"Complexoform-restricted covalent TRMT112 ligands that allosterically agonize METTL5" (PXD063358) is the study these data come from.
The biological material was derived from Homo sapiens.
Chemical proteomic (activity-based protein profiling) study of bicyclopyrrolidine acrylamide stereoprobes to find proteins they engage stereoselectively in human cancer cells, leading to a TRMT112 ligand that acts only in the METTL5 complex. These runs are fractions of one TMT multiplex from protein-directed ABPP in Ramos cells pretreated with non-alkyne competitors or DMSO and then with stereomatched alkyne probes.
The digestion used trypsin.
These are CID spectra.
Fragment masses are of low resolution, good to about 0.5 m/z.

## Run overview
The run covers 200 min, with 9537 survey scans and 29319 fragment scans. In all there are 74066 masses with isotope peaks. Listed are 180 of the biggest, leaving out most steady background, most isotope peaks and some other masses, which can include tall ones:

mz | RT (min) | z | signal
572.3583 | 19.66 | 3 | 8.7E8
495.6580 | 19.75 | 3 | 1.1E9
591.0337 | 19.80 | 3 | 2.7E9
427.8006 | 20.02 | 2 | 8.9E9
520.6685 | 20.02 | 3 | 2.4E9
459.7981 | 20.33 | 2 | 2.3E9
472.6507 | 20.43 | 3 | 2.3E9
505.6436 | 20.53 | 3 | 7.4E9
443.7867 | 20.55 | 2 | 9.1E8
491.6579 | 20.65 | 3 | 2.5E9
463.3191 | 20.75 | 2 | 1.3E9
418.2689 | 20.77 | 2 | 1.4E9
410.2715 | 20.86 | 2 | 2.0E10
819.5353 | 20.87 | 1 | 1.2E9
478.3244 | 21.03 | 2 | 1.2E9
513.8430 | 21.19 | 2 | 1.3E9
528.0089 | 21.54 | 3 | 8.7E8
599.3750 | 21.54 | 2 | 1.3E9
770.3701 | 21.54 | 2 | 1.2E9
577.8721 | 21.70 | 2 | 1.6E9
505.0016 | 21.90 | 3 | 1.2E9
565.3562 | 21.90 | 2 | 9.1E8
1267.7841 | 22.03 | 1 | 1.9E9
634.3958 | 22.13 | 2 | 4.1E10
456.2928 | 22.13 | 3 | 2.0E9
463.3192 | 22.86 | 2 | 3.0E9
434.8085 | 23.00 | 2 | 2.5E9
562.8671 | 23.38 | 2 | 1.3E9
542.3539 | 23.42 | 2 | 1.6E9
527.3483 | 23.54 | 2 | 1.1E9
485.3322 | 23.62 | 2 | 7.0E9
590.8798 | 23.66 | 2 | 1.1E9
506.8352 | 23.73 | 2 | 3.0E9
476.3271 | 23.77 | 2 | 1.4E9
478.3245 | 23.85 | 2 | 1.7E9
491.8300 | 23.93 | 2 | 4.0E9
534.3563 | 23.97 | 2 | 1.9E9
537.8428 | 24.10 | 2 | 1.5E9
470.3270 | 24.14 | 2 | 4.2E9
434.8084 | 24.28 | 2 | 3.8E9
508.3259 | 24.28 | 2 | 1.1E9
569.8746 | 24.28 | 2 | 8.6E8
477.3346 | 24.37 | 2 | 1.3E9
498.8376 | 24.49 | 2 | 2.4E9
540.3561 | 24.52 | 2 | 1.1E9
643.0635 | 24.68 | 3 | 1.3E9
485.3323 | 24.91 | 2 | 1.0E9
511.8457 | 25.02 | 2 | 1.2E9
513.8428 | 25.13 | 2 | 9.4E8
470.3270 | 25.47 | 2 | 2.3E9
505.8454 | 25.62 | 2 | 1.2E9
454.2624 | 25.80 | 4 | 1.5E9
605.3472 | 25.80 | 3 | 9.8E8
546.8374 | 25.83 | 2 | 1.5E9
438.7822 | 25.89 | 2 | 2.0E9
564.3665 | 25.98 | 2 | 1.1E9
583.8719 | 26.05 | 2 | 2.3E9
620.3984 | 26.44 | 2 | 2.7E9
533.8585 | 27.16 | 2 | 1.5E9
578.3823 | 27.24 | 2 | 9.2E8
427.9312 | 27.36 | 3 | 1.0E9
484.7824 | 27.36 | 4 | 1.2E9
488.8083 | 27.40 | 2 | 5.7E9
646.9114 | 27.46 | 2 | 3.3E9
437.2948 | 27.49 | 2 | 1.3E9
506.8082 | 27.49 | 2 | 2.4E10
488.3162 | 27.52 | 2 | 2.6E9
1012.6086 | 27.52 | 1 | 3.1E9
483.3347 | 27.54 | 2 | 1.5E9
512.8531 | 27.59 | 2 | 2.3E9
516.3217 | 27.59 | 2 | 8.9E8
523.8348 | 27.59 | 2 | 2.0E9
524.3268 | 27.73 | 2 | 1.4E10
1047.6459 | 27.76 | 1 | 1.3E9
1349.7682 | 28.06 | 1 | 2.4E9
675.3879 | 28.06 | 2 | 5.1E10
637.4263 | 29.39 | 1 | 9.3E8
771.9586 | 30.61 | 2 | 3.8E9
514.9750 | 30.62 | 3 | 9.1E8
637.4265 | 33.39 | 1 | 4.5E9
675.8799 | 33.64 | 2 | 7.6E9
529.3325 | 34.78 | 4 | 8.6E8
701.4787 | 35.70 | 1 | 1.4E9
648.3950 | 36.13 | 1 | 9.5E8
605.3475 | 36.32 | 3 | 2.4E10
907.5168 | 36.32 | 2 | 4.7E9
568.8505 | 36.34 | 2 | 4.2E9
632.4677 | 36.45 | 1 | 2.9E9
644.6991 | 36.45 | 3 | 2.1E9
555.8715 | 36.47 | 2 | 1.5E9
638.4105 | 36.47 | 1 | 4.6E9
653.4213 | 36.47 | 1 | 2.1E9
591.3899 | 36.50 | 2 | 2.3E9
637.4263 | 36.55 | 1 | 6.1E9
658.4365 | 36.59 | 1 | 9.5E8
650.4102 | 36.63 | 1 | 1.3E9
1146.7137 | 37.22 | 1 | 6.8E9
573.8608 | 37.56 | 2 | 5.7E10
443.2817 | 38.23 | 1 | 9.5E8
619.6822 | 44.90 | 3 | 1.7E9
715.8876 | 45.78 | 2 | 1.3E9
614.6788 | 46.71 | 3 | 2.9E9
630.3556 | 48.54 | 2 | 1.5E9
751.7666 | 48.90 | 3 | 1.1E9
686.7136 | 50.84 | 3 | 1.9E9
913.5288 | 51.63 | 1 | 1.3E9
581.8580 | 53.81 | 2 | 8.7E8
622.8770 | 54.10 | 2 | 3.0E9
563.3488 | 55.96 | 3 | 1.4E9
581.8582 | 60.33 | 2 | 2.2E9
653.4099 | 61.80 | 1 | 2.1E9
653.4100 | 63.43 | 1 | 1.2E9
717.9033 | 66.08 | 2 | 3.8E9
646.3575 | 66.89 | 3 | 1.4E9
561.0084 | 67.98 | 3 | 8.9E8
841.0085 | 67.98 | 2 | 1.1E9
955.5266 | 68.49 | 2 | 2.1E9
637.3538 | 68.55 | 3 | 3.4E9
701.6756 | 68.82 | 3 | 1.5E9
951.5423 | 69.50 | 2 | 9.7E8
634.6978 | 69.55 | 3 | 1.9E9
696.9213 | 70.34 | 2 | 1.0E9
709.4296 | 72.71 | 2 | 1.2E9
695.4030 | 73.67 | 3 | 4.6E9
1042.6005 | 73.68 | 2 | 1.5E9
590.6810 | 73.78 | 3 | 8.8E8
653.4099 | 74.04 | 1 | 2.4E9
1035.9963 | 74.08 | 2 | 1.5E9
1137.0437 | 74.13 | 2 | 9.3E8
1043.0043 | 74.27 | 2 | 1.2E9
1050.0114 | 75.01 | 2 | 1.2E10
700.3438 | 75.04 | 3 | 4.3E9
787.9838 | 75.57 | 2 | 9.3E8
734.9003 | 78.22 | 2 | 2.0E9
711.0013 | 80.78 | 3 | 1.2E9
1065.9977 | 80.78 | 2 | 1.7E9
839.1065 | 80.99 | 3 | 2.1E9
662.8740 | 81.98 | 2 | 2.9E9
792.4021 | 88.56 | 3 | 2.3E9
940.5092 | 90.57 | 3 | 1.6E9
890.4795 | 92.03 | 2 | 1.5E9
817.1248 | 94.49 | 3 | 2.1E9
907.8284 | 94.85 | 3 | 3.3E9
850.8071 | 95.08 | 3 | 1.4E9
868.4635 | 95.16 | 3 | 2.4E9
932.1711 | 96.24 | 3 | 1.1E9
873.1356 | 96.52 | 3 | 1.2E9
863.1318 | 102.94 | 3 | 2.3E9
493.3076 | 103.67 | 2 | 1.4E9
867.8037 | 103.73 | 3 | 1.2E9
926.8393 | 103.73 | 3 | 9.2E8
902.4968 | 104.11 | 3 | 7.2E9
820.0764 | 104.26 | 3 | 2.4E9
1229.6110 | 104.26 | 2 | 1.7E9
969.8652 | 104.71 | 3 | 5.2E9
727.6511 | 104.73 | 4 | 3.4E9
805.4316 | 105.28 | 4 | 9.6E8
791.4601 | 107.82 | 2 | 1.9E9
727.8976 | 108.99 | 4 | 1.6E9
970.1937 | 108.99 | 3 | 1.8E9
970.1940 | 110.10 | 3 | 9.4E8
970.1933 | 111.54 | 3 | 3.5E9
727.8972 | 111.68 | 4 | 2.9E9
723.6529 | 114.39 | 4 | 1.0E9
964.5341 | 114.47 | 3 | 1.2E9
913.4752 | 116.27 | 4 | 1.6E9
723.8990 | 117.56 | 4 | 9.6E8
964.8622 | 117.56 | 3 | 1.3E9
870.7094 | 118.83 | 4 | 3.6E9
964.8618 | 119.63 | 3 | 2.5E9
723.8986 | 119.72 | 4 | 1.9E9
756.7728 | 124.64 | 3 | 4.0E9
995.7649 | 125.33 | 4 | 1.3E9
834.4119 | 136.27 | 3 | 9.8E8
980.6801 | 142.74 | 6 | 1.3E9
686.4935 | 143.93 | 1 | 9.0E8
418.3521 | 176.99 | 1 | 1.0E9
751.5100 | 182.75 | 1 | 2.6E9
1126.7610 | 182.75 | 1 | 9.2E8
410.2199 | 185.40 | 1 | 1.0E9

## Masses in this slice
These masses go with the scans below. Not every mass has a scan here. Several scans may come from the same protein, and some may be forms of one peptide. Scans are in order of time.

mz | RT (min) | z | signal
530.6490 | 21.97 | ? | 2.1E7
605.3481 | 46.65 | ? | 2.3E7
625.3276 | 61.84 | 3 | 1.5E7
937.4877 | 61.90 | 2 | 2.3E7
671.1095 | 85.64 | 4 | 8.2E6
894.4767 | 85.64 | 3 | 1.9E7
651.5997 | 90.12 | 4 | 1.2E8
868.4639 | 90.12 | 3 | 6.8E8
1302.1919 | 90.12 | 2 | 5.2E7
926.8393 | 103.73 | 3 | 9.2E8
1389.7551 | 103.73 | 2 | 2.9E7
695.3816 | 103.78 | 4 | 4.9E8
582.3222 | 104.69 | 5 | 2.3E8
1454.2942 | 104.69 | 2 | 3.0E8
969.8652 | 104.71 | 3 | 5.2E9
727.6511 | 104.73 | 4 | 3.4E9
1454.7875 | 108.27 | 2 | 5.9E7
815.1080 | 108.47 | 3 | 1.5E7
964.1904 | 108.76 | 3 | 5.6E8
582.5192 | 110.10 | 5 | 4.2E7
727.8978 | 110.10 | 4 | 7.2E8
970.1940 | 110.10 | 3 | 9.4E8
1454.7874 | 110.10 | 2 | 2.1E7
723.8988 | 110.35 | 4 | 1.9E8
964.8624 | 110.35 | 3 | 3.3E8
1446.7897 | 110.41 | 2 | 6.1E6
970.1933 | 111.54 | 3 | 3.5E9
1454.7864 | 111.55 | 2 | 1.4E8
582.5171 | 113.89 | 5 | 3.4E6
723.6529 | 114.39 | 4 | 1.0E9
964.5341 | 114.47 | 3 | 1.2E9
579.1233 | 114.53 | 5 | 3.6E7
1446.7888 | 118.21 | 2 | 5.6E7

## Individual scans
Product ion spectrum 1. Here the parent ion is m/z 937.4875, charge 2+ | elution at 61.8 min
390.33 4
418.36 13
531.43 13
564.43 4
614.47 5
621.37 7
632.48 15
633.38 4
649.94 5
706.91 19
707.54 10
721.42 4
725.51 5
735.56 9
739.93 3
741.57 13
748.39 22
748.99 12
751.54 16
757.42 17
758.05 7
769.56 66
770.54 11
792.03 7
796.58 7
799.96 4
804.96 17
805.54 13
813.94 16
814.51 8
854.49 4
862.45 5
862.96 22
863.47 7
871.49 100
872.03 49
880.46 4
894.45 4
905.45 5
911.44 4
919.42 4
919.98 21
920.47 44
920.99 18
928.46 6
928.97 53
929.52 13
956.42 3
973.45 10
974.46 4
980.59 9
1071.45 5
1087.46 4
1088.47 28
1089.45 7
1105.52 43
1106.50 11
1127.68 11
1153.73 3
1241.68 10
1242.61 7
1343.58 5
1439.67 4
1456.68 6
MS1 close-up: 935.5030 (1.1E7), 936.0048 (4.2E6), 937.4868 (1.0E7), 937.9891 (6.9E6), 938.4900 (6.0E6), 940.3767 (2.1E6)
Best match: (tmtpro)-IITHPNFNGNTLDN
Estimated probability: 0.99
Protein: Trypsin (P00761, Sus scrofa), a common contaminant
Explained peaks:
894.45,y8
1105.52,y10
1343.58,y12
1456.68,y13
418.36,b1
531.43,b2
632.48,b3
769.56,b4
980.59,b6
1127.68,b7
1241.68,b8
649.94,b9++
706.91,b10++
757.42,b11++
871.49,b13++
1087.46,y10-H2O
1088.47,y10-NH3
1439.67,y13-NH3
614.47,b3-H2O
751.54,b4-H2O
390.33,a1
741.57,a4
928.46,precursor-H2O++
770.54,b4 13C
1089.45,y10-NH3 13C
1106.50,y10 13C

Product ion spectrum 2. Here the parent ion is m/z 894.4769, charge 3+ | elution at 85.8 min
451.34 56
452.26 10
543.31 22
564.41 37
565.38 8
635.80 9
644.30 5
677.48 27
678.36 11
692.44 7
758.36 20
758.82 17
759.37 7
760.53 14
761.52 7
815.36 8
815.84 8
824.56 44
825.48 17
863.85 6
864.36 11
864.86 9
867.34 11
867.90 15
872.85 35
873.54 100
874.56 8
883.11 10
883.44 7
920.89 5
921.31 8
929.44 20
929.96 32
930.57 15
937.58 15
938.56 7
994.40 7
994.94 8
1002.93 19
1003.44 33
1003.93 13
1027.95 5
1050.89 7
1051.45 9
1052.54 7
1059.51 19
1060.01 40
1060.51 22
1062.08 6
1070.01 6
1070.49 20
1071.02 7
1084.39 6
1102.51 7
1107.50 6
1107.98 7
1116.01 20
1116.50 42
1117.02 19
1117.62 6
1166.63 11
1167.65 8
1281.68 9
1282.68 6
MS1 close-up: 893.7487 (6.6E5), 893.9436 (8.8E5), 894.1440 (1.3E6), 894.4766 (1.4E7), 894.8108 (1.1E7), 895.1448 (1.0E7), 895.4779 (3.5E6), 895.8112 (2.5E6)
Best match: (tmtpro)-THPNFNGNTLDNDIM(ox)LIK(tmtpro)
Estimated probability: 0.99
Protein: Trypsin (P00761, Sus scrofa), a common contaminant
Explained peaks:
451.34,y1
564.41,y2
677.48,y3
824.56,y4
937.58,y5
1166.63,y7
1281.68,y8
1070.49,y16++
543.31,b2
644.30,b9++
758.36,b11++
815.36,b12++
872.85,b13++
929.96,b14++
1003.44,b15++
1060.01,b16++
1116.50,b17++
883.44,b5-H2O
635.80,b9-NH3++ or b9-H2O++
864.36,b13-NH3++ or b13-H2O++
452.26,y1 13C
565.38,y2 13C
678.36,y3 13C
825.48,y4 13C
938.56,y5 13C
1167.65,y7 13C
1282.68,y8 13C

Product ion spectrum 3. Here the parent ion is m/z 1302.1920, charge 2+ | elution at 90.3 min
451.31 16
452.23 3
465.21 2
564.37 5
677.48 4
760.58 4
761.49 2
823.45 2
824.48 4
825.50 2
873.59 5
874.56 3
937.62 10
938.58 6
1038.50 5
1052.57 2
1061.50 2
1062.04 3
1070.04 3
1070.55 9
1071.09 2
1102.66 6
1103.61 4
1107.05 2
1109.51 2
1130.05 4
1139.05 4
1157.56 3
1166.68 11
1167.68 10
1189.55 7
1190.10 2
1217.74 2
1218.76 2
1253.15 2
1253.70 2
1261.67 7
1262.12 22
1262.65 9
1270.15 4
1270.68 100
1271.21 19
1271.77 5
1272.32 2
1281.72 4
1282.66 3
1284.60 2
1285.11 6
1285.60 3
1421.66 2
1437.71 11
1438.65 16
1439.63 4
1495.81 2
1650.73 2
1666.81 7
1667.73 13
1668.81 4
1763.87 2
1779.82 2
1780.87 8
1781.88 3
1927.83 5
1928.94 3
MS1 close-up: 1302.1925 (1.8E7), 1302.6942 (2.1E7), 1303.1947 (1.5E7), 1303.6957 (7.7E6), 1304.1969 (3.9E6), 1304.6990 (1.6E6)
Compared with scan 2, this peptide measures about 78.04 Da lighter. Shared peaks include scan 2's y1, y2, y3, y4, y5, y7, y8 and y16++. Moved by the same mass: that scan's b2 to 465.21 (b4 here).
Best match: IITHPNFNGNTLDNDIM(ox)LIK(tmtpro)
Estimated probability: 0.99
Protein: Trypsin (P00761, Sus scrofa), a common contaminant
Explained peaks:
451.31,y1
564.37,y2
677.48,y3
824.48,y4
937.62,y5
1052.57,y6
1166.68,y7
1281.72,y8
1495.81,y10
1780.87,y13
1070.55,y16++
465.21,b4
823.45,b7
1437.71,b13
1779.82,b16
1763.87,y13-NH3
452.23,y1 13C
825.50,y4 13C
938.58,y5 13C
1167.68,y7 13C
1282.66,y8 13C
1781.88,y13 13C

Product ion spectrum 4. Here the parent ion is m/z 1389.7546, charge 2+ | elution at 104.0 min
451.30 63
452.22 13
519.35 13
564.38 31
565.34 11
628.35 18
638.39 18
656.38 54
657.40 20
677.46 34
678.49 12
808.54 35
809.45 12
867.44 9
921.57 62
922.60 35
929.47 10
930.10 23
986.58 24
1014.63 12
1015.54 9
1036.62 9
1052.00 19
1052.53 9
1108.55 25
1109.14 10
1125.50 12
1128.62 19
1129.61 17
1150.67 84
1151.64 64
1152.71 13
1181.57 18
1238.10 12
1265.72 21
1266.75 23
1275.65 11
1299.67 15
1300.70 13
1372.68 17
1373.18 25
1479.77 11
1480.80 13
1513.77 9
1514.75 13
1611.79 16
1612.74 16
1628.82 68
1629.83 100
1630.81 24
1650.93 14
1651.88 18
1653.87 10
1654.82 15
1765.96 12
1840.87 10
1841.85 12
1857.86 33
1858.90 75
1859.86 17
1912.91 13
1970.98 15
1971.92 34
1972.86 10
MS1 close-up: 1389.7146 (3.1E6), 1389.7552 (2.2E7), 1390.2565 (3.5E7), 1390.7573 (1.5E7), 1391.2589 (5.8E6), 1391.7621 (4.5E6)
Compared with scan 2, this peptide measures about 97.09 Da heavier. Shared peaks include that scan's y1, y2 and y3. Moved by the same mass: that scan's y4 to 921.57 (y5 here).
Best match: (tmtpro)-ITHPNFNGNTLDNDIMLIK(tmtpro)
Estimated probability: 0.99
Protein: Trypsin (P00761, Sus scrofa), a common contaminant
Explained peaks:
451.30,y1
564.38,y2
677.46,y3
808.54,y4
921.57,y5
1036.62,y6
1150.67,y7
1265.72,y8
1479.77,y10
1650.93,y12
1181.57,y18++
519.35,b2
656.38,b3
867.44,b5
1014.63,b6
1128.62,b7
1299.67,b9
1513.77,b11
1628.82,b12
1857.86,b14
929.47,b14++
1970.98,b15
638.39,b3-H2O
1611.79,b12-NH3
1840.87,b14-NH3
628.35,a3
986.58,a6
1372.68,a10
452.22,y1 13C
565.34,y2 13C
657.40,b3 13C
678.49,y3 13C
809.45,y4 13C
922.60,y5 13C
1015.54,b6 13C
1129.61,b7 13C
1151.64,y7 13C
1300.70,b9 13C
1612.74,b12-NH3 13C
1651.88,y12 13C
1841.85,b14-NH3 13C

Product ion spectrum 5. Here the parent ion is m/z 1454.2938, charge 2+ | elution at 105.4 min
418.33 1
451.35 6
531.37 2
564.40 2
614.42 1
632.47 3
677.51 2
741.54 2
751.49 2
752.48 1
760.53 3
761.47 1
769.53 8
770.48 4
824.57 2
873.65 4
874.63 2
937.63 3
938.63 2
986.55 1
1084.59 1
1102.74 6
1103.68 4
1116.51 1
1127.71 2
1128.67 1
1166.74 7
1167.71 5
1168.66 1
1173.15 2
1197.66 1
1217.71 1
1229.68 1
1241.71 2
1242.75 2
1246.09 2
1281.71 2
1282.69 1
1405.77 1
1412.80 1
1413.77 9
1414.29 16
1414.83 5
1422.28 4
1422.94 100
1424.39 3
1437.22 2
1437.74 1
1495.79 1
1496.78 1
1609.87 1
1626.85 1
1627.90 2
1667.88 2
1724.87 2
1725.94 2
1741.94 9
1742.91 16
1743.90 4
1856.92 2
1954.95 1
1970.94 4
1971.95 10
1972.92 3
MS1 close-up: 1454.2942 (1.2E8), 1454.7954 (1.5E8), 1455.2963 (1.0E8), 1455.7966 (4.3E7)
Relative to scan 3, this peptide measures about 304.20 Da heavier. Recurring here: scan 3's y1, y2, y3, y4, y5 and y7. Shifted by that mass: scan 3's b4 to 769.53, b7 to 1127.71, b13 to 1741.94.
Best match: (tmtpro)-IITHPNFNGNTLDNDIM(ox)LIK(tmtpro)
Estimated probability: 0.99
Protein: Trypsin (P00761, Sus scrofa), a common contaminant
Explained peaks:
451.35,y1
564.40,y2
677.51,y3
824.57,y4
937.63,y5
1166.74,y7
418.33,b1
531.37,b2
632.47,b3
769.53,b4
1127.71,b7
1241.71,b8
1412.80,b10
1741.94,b13
1970.94,b15
751.49,b4-H2O
741.54,a4
752.48,b4-H2O 13C
770.48,b4 13C
938.63,y5 13C
1128.67,b7 13C
1167.71,y7 13C
1242.75,b8 13C

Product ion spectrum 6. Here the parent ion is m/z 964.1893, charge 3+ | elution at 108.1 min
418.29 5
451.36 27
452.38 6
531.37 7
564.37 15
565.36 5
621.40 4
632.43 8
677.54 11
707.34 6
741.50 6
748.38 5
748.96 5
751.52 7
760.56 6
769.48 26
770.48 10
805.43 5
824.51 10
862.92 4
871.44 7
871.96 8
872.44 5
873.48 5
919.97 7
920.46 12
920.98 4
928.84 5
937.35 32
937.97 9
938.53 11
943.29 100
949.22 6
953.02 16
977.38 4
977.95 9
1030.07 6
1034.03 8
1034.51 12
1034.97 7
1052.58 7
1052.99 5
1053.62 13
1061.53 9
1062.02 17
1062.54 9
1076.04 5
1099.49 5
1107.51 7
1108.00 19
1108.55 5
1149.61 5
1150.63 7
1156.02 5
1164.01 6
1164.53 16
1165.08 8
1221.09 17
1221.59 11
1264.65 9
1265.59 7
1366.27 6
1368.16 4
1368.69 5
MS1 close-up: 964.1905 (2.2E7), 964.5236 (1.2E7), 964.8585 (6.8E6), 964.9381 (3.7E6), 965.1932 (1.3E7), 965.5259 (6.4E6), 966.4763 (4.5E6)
Against scan 5, this peptide measures about 17.03 Da lighter. Shared peaks include scan 5's b2, b3, b4, y1, y2, y3, y4 and y5.
Best match: (tmtpro)-IITHPNFNGN(-nh3)TLDNDIM(ox)LIK(tmtpro)
Estimated probability: 0.50
Not ruled out: (tmtpro)-IITHPNFNGNTLDN(-nh3)DIM(ox)LIK(tmtpro) - 0.15
Protein: Trypsin (P00761, Sus scrofa), a common contaminant, if the peptide is right
Explained peaks under the best match:
451.36,y1
564.37,y2
677.54,y3
824.51,y4
937.35,y5
1052.58,y6
1062.02,y16++
418.29,b1
531.37,b2
632.43,b3
769.48,b4
621.40,b8++
805.43,b12++
862.92,b13++
920.46,b14++
977.95,b15++
1034.51,b16++
1108.00,b17++
1164.53,b18++
1221.09,b19++
1149.61,y7-NH3
1264.65,y8-NH3
751.52,b4-H2O
741.50,a4
452.38,y1 13C
565.36,y2 13C
770.48,b4 13C
1265.59,y8-NH3 13C

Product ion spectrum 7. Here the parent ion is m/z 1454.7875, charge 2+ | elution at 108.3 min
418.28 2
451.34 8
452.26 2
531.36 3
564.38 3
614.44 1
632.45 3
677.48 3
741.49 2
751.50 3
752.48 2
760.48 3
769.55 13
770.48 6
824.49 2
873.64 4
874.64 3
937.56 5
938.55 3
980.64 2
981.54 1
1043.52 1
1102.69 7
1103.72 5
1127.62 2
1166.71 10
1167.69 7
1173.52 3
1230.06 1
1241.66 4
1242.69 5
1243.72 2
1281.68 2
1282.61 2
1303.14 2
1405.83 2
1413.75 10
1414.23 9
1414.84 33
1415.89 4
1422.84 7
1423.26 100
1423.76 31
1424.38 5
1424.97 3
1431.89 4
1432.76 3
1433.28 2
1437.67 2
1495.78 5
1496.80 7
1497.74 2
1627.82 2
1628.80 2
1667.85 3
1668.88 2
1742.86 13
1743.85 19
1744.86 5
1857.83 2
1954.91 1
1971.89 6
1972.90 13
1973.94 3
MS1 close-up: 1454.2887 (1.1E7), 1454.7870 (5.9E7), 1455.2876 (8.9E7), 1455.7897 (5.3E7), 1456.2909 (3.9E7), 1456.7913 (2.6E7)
Against scan 5, this peptide measures about 0.99 Da heavier. Recurring here: scan 5's b7, b8, y1, y2, y3, y4, y5 and y7.
Best match: (tmtpro)-IITHPNFNGN(deam)TLDNDIM(ox)LIK(tmtpro)
Estimated probability: 0.50
Not ruled out: (tmtpro)-IITHPNFN(deam)GNTLDNDIM(ox)LIK(tmtpro) - 0.45
Protein: Trypsin (P00761, Sus scrofa), a common contaminant
Explained peaks under the best match:
451.34,y1
564.38,y2
677.48,y3
824.49,y4
937.56,y5
1166.71,y7
1495.78,y10
1667.85,y12
418.28,b1
531.36,b2
632.45,b3
769.55,b4
980.64,b6
1127.62,b7
1241.66,b8
1413.75,b10
1627.82,b12
1742.86,b13
1971.89,b15
614.44,b3-H2O
751.50,b4-H2O
1496.80,b11-H2O
1954.91,b15-NH3
741.49,a4
452.26,y1 13C
752.48,b4-H2O 13C
770.48,b4 13C
938.55,y5 13C
1167.69,y7 13C
1628.80,b12 13C
1668.88,y12 13C

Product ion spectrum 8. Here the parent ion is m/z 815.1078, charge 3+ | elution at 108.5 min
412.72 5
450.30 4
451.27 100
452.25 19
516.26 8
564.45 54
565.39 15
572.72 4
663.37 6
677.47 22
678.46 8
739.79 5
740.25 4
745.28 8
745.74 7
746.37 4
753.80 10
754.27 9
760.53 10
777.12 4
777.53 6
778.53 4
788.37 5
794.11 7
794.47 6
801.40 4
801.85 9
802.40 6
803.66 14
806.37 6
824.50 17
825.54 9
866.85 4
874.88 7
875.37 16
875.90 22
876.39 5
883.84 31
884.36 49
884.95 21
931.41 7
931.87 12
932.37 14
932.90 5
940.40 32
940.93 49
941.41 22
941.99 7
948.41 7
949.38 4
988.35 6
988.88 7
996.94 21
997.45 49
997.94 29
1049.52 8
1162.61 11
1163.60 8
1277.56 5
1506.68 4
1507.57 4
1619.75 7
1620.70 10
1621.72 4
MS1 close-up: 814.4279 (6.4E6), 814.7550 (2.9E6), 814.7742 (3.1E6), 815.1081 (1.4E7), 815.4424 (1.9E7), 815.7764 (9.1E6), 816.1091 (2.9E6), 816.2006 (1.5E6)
Against scan 3, this peptide measures about 160.07 Da lighter. Recurring here: scan 3's y1, y2, y3 and y4. Shifted by that mass: that scan's b7 to 663.37 (b3 here), b13 to 1277.56 (b9 here), b16 to 1619.75 (b12 here).
Best match: (tmtpro)-PNFNGNTLDNDIM(ox)LIK(tmtpro)
Estimated probability: 0.99
Protein: Trypsin (P00761, Sus scrofa), a common contaminant
Explained peaks:
451.27,y1
564.45,y2
677.47,y3
824.50,y4
412.72,y4++
516.26,b2
663.37,b3
777.53,b4
948.41,b6
1049.52,b7
1162.61,b8
1277.56,b9
1506.68,b11
753.80,b11++
1619.75,b12
884.36,b13++
940.93,b14++
997.45,b15++
801.40,b12-H2O++
874.88,b13-H2O++
452.25,y1 13C
565.39,y2 13C
678.46,y3 13C
778.53,b4 13C
825.54,y4 13C
949.38,b6 13C
1163.60,b8 13C
1507.57,b11 13C

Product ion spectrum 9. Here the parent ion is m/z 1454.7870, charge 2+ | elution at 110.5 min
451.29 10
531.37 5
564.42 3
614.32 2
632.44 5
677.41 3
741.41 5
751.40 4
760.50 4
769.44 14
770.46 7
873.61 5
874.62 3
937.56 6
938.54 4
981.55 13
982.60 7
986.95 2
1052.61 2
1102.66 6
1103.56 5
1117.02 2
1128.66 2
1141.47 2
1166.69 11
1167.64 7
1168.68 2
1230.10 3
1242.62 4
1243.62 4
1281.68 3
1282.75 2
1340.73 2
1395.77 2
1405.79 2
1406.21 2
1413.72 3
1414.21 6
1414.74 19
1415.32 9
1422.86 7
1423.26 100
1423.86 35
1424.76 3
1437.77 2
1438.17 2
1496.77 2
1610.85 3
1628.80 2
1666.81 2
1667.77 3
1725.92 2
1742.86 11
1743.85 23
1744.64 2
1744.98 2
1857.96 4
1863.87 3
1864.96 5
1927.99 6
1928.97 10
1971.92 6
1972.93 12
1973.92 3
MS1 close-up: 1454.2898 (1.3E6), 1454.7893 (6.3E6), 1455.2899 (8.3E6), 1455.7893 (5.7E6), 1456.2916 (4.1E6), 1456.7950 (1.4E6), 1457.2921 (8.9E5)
Against scan 5, this peptide measures about 0.99 Da heavier. Shared peaks include that scan's b2, b3, b4, y1, y2, y3, y5 and y7.
Best match: (tmtpro)-IITHPN(deam)FNGNTLDNDIM(ox)LIK(tmtpro)
Estimated probability: 0.95
Protein: Trypsin (P00761, Sus scrofa), a common contaminant
Explained peaks:
451.29,y1
564.42,y2
677.41,y3
937.56,y5
1052.61,y6
1166.69,y7
1927.99,y14
531.37,b2
632.44,b3
769.44,b4
981.55,b6
1128.66,b7
1242.62,b8
1413.72,b10
1742.86,b13
1971.92,b15
614.32,b3-H2O
751.40,b4-H2O
1395.77,b10-H2O
1496.77,b11-H2O
1610.85,b12-NH3
1725.92,b13-NH3
741.41,a4
770.46,b4 13C
938.54,y5 13C
982.60,b6 13C
1167.64,y7 13C

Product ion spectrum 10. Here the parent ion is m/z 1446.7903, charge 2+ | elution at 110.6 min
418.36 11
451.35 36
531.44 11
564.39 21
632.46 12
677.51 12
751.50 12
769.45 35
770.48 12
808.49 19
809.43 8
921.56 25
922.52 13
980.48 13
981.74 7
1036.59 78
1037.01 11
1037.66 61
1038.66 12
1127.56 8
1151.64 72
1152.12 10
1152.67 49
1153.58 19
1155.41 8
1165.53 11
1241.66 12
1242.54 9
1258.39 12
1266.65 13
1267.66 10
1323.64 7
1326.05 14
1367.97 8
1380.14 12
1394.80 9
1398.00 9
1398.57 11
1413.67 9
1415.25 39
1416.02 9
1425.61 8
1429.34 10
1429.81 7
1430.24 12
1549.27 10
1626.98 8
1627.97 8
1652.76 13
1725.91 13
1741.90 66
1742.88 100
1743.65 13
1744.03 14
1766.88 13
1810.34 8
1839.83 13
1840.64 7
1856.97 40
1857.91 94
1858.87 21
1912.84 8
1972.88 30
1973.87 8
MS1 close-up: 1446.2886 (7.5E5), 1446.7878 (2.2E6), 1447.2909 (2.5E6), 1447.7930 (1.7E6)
Compared with scan 9, the neutral mass is about 15.99 Da lighter. Recurring here: that scan's b2, b3, b4, y1, y2 and y3. Shifted by that mass: scan 9's y5 to 921.56, y6 to 1036.59.
Best match: (tmtpro)-IITHPNFNGNTLDN(deam)DIMLIK(tmtpro)
Estimated probability: 0.99
Protein: Trypsin (P00761, Sus scrofa), a common contaminant
Explained peaks:
451.35,y1
564.39,y2
677.51,y3
808.49,y4
921.56,y5
1036.59,y6
1151.64,y7
1266.65,y8
1912.84,y14
418.36,b1
531.44,b2
632.46,b3
769.45,b4
980.48,b6
1127.56,b7
1241.66,b8
1626.98,b12
1741.90,b13
1856.97,b14
751.50,b4-H2O
1394.80,b10-H2O
1839.83,b14-NH3
770.48,b4 13C
809.43,y4 13C
922.52,y5 13C
1242.54,b8 13C
1267.66,y8 13C
1627.97,b12 13C
1840.64,b14-NH3 13C

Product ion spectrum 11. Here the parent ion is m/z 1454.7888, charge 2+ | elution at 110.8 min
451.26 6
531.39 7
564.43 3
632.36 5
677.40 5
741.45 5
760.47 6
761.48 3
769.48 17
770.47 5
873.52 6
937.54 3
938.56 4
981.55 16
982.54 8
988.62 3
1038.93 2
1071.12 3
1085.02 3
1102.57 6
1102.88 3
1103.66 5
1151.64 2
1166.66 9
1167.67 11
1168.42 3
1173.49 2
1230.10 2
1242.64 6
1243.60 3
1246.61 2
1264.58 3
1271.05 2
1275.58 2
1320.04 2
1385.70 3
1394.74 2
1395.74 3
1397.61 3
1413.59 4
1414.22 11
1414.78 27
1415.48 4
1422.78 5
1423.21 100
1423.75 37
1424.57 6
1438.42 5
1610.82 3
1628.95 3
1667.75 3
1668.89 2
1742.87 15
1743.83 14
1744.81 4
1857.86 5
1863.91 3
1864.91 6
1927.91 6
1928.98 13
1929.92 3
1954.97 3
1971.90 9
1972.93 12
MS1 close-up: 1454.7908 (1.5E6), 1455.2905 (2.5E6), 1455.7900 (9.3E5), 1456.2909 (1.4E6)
Same precursor as scan 9 and at about the same time. Recurring here: that scan's b13, b15, y1, y2, y3, y5, y7 and y14.
Best match: (tmtpro)-IITHPN(deam)FNGNTLDNDIM(ox)LIK(tmtpro)
Estimated probability: 0.70
Not ruled out: (tmtpro)-IITHPNFN(deam)GNTLDNDIM(ox)LIK(tmtpro) - 0.15; (tmtpro)-IITHPNFNGN(deam)TLDNDIM(ox)LIK(tmtpro) - 0.10
Protein: Trypsin (P00761, Sus scrofa), a common contaminant
Explained peaks under the best match:
451.26,y1
564.43,y2
677.40,y3
937.54,y5
1166.66,y7
1394.74,y9
1927.91,y14
531.39,b2
632.36,b3
769.48,b4
981.55,b6
1242.64,b8
1413.59,b10
1742.87,b13
1971.90,b15
1264.58,y8-NH3
1395.74,b10-H2O
1610.82,b12-NH3
1954.97,b15-NH3
741.45,a4
1385.70,a10
770.47,b4 13C
982.54,b6 13C
1243.60,b8 13C
1743.83,b13 13C
1972.93,b15 13C

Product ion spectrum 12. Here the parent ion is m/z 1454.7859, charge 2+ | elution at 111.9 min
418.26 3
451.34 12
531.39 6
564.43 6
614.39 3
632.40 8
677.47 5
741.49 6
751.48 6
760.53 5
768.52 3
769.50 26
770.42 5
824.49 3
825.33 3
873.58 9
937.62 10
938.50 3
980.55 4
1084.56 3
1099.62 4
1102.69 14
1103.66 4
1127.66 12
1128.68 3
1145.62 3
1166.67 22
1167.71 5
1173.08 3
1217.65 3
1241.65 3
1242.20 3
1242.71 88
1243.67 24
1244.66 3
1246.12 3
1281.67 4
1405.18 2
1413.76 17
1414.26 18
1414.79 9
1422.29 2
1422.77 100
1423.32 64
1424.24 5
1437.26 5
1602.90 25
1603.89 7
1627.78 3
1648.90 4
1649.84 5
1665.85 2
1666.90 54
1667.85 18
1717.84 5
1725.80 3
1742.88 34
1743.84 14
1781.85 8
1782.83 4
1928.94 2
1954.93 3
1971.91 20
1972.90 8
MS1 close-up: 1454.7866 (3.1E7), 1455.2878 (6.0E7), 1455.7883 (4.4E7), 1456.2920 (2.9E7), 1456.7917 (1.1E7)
Same precursor as scan 9. A modification may sit on another residue here, which would move the fragments between the two sites. Recurring here: that scan's b10, b13, b15, y1, y2, y3, y5 and y7.
Best match: (tmtpro)-IITHPNFN(deam)GNTLDNDIM(ox)LIK(tmtpro)
Estimated probability: 0.95
Protein: Trypsin (P00761, Sus scrofa), a common contaminant
Explained peaks:
451.34,y1
564.43,y2
677.47,y3
824.49,y4
937.62,y5
1166.67,y7
1666.90,y12
1781.85,y13
1928.94,y14
1246.12,y19++
418.26,b1
531.39,b2
632.40,b3
769.50,b4
980.55,b6
1127.66,b7
1242.71,b8
1413.76,b10
1627.78,b12
1742.88,b13
1971.91,b15
1173.08,b18++
1648.90,y12-H2O
1649.84,y12-NH3
614.39,b3-H2O
751.48,b4-H2O
1725.80,b13-NH3
1954.93,b15-NH3
741.49,a4
1099.62,a7
770.42,b4 13C
938.50,y5 13C
1128.68,b7 13C
1167.71,y7 13C
1243.67,b8 13C
1667.85,y12 13C
1743.84,b13 13C
1782.83,y13 13C
1972.90,b15 13C

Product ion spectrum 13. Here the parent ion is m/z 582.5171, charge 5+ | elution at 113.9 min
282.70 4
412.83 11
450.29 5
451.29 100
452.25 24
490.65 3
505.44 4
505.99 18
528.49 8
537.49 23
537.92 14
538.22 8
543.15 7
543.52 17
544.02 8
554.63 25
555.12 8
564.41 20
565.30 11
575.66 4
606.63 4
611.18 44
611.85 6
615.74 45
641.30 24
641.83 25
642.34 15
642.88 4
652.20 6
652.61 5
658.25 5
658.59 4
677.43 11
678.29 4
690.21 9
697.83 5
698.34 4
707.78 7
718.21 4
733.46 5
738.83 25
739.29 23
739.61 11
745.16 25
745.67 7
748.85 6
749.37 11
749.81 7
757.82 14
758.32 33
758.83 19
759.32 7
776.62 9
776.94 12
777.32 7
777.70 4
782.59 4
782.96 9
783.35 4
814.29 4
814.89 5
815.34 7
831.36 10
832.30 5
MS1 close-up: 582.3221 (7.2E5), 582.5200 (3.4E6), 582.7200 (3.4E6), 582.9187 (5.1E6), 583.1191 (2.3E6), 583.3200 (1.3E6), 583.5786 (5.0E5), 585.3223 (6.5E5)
The same neutral mass as scan 12, at another charge, but 2 min later. The peaks in common include that scan's y1, y2 and y3.
Best match: (tmtpro)-IITHPNFN(deam)GNTLDNDIM(ox)LIK(tmtpro)
Estimated probability: 0.75
Not ruled out: (tmtpro)-IITHPNFNGN(deam)TLDNDIM(ox)LIK(tmtpro) - 0.10; (tmtpro)-IITHPN(deam)FNGNTLDNDIM(ox)LIK(tmtpro) - 0.05
Protein: Trypsin (P00761, Sus scrofa), a common contaminant
Explained peaks under the best match:
451.29,y1
564.41,y2
677.43,y3
412.83,y4++
831.36,y19+++
758.32,b11++
641.30,y8++ or b9-H2O++
452.25,y1 13C
678.29,y3 13C

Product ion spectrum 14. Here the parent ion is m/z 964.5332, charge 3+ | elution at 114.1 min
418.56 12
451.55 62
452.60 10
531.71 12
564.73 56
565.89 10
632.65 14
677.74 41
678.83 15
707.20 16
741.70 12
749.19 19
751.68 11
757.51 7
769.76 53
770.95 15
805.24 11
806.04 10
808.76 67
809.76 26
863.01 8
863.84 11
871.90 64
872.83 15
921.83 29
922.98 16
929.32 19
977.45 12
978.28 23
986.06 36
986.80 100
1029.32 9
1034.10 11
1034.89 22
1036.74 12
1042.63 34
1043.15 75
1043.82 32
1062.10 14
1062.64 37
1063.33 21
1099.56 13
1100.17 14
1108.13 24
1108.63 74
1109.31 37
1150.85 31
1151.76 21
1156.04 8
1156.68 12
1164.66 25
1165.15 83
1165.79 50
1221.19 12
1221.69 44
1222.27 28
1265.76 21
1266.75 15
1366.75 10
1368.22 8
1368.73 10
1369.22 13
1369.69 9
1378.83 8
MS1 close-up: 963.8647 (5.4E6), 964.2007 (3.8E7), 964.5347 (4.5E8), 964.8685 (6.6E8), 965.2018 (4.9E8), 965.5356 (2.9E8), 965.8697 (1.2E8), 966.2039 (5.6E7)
Compared with scan 10, this peptide measures about 0.99 Da lighter. Shared peaks include that scan's b2, b3, b4, y1, y3, y4, y5 and y6.
Best match: (tmtpro)-IITHPNFNGNTLDNDIMLIK(tmtpro)
Estimated probability: 0.99
Protein: Trypsin (P00761, Sus scrofa), a common contaminant
Explained peaks:
451.55,y1
677.74,y3
808.76,y4
921.83,y5
1036.74,y6
1150.85,y7
418.56,b1
531.71,b2
632.65,b3
769.76,b4
707.20,b10++
757.51,b11++
871.90,b13++
986.06,b15++
1042.63,b16++
1108.13,b17++
1164.66,b18++
751.68,b4-H2O
805.24,b12-H2O++
1156.04,b18-H2O++
741.70,a4
564.73,y2 or b7++
452.60,y1 13C
678.83,y3 13C
770.95,b4 13C
809.76,y4 13C
922.98,y5 13C
1151.76,y7 13C

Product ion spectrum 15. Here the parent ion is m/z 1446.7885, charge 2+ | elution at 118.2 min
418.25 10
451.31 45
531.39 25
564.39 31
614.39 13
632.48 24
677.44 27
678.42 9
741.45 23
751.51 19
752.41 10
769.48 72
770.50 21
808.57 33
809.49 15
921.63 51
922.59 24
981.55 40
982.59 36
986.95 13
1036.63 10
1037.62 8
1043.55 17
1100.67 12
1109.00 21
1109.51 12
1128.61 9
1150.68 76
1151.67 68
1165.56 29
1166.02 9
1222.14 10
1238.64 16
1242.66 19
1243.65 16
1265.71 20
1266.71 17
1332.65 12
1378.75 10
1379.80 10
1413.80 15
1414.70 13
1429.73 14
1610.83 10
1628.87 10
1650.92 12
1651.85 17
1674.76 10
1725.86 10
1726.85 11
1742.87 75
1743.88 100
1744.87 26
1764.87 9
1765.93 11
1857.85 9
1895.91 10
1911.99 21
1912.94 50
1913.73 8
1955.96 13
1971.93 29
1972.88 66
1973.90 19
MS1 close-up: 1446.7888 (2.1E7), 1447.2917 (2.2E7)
Same precursor as scan 10, but 8 min later. A modification may sit on another residue here, which would move the fragments between the two sites. The peaks in common include that scan's b3, b4, y1, y2, y3, y4, y5 and y6.
Best match: (tmtpro)-IITHPN(deam)FNGNTLDNDIMLIK(tmtpro)
Estimated probability: 0.90
Not ruled out: (tmtpro)-IITHPNFN(deam)GNTLDNDIMLIK(tmtpro) - 0.05
Protein: Trypsin (P00761, Sus scrofa), a common contaminant
Explained peaks under the best match:
451.31,y1
564.39,y2
677.44,y3
808.57,y4
921.63,y5
1036.63,y6
1150.68,y7
1265.71,y8
1378.75,y9
1650.92,y12
1764.87,y13
1911.99,y14
1238.64,y19++
418.25,b1
531.39,b2
632.48,b3
769.48,b4
981.55,b6
1128.61,b7
1242.66,b8
1413.80,b10
1742.87,b13
1971.93,b15
614.39,b3-H2O
751.51,b4-H2O
1610.83,b12-NH3
1725.86,b13-NH3
741.45,a4
1100.67,a7
678.42,y3 13C
752.41,b4-H2O 13C
770.50,b4 13C
809.49,y4 13C
922.59,y5 13C
1037.62,y6 13C
1151.67,y7 13C
1243.65,b8 13C
1266.71,y8 13C
1379.80,y9 13C
1414.70,b10 13C
1726.85,b13-NH3 13C
1743.88,b13 13C
1765.93,y13 13C

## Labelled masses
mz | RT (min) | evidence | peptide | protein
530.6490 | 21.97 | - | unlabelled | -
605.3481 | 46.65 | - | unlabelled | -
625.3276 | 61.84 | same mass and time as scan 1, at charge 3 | (tmtpro)-IITHPNFNGNTLDN | Trypsin (P00761) of Sus scrofa, a contaminant
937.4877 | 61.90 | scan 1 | (tmtpro)-IITHPNFNGNTLDN | Trypsin (P00761) of Sus scrofa, a contaminant
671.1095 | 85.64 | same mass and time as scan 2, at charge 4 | (tmtpro)-THPNFNGNTLDNDIM(ox)LIK(tmtpro) | Trypsin (P00761) of Sus scrofa, a contaminant
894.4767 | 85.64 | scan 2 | (tmtpro)-THPNFNGNTLDNDIM(ox)LIK(tmtpro) | Trypsin (P00761) of Sus scrofa, a contaminant
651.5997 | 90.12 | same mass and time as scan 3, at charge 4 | IITHPNFNGNTLDNDIM(ox)LIK(tmtpro) | Trypsin (P00761) of Sus scrofa, a contaminant
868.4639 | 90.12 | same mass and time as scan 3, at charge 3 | IITHPNFNGNTLDNDIM(ox)LIK(tmtpro) | Trypsin (P00761) of Sus scrofa, a contaminant
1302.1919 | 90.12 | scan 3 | IITHPNFNGNTLDNDIM(ox)LIK(tmtpro) | Trypsin (P00761) of Sus scrofa, a contaminant
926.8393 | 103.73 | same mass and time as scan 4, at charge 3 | (tmtpro)-ITHPNFNGNTLDNDIMLIK(tmtpro) | Trypsin (P00761) of Sus scrofa, a contaminant
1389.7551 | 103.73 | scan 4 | (tmtpro)-ITHPNFNGNTLDNDIMLIK(tmtpro) | Trypsin (P00761) of Sus scrofa, a contaminant
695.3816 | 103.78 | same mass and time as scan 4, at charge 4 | (tmtpro)-ITHPNFNGNTLDNDIMLIK(tmtpro) | Trypsin (P00761) of Sus scrofa, a contaminant
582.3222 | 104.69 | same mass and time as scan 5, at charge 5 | (tmtpro)-IITHPNFNGNTLDNDIM(ox)LIK(tmtpro) | Trypsin (P00761) of Sus scrofa, a contaminant
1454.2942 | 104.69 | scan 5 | (tmtpro)-IITHPNFNGNTLDNDIM(ox)LIK(tmtpro) | Trypsin (P00761) of Sus scrofa, a contaminant
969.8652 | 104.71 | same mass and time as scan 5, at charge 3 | (tmtpro)-IITHPNFNGNTLDNDIM(ox)LIK(tmtpro) | Trypsin (P00761) of Sus scrofa, a contaminant
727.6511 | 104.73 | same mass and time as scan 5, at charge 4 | (tmtpro)-IITHPNFNGNTLDNDIM(ox)LIK(tmtpro) | Trypsin (P00761) of Sus scrofa, a contaminant
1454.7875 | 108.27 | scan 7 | (tmtpro)-IITHPNFNGN(deam)TLDNDIM(ox)LIK(tmtpro) (site uncertain) | Trypsin (P00761) of Sus scrofa, a contaminant
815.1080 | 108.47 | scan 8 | (tmtpro)-PNFNGNTLDNDIM(ox)LIK(tmtpro) | Trypsin (P00761) of Sus scrofa, a contaminant
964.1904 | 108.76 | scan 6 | (tmtpro)-IITHPNFNGN(-nh3)TLDNDIM(ox)LIK(tmtpro) (uncertain) | Trypsin (P00761) of Sus scrofa, a contaminant, if the peptide is right
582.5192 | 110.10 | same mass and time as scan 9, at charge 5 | (tmtpro)-IITHPN(deam)FNGNTLDNDIM(ox)LIK(tmtpro) | Trypsin (P00761) of Sus scrofa, a contaminant
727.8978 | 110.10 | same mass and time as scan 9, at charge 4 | (tmtpro)-IITHPN(deam)FNGNTLDNDIM(ox)LIK(tmtpro) | Trypsin (P00761) of Sus scrofa, a contaminant
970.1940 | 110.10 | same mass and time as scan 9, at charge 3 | (tmtpro)-IITHPN(deam)FNGNTLDNDIM(ox)LIK(tmtpro) | Trypsin (P00761) of Sus scrofa, a contaminant
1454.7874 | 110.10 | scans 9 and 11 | (tmtpro)-IITHPN(deam)FNGNTLDNDIM(ox)LIK(tmtpro) | Trypsin (P00761) of Sus scrofa, a contaminant
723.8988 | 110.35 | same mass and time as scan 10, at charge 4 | (tmtpro)-IITHPNFNGNTLDN(deam)DIMLIK(tmtpro) | Trypsin (P00761) of Sus scrofa, a contaminant
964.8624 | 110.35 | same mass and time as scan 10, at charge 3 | (tmtpro)-IITHPNFNGNTLDN(deam)DIMLIK(tmtpro) | Trypsin (P00761) of Sus scrofa, a contaminant
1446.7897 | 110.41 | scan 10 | (tmtpro)-IITHPNFNGNTLDN(deam)DIMLIK(tmtpro) | Trypsin (P00761) of Sus scrofa, a contaminant
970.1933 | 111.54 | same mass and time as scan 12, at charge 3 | (tmtpro)-IITHPNFN(deam)GNTLDNDIM(ox)LIK(tmtpro) | Trypsin (P00761) of Sus scrofa, a contaminant
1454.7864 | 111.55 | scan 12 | (tmtpro)-IITHPNFN(deam)GNTLDNDIM(ox)LIK(tmtpro) | Trypsin (P00761) of Sus scrofa, a contaminant
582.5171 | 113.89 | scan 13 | (tmtpro)-IITHPNFN(deam)GNTLDNDIM(ox)LIK(tmtpro) (site uncertain) | Trypsin (P00761) of Sus scrofa, a contaminant
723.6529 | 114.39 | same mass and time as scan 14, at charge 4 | (tmtpro)-IITHPNFNGNTLDNDIMLIK(tmtpro) | Trypsin (P00761) of Sus scrofa, a contaminant
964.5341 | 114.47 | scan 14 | (tmtpro)-IITHPNFNGNTLDNDIMLIK(tmtpro) | Trypsin (P00761) of Sus scrofa, a contaminant
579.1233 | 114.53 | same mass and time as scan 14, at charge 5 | (tmtpro)-IITHPNFNGNTLDNDIMLIK(tmtpro) | Trypsin (P00761) of Sus scrofa, a contaminant
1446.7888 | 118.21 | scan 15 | (tmtpro)-IITHPN(deam)FNGNTLDNDIMLIK(tmtpro) (site uncertain) | Trypsin (P00761) of Sus scrofa, a contaminant

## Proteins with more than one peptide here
- Scans 1, 2, 3, 4, 5, 7, 8, 9, 10, 11, 12, 13, 14 and 15: 5 peptides of Trypsin (P00761, Sus scrofa), a common contaminant. These scans cover residues 78-97 of its 231 residues. Scan 6 may belong here too.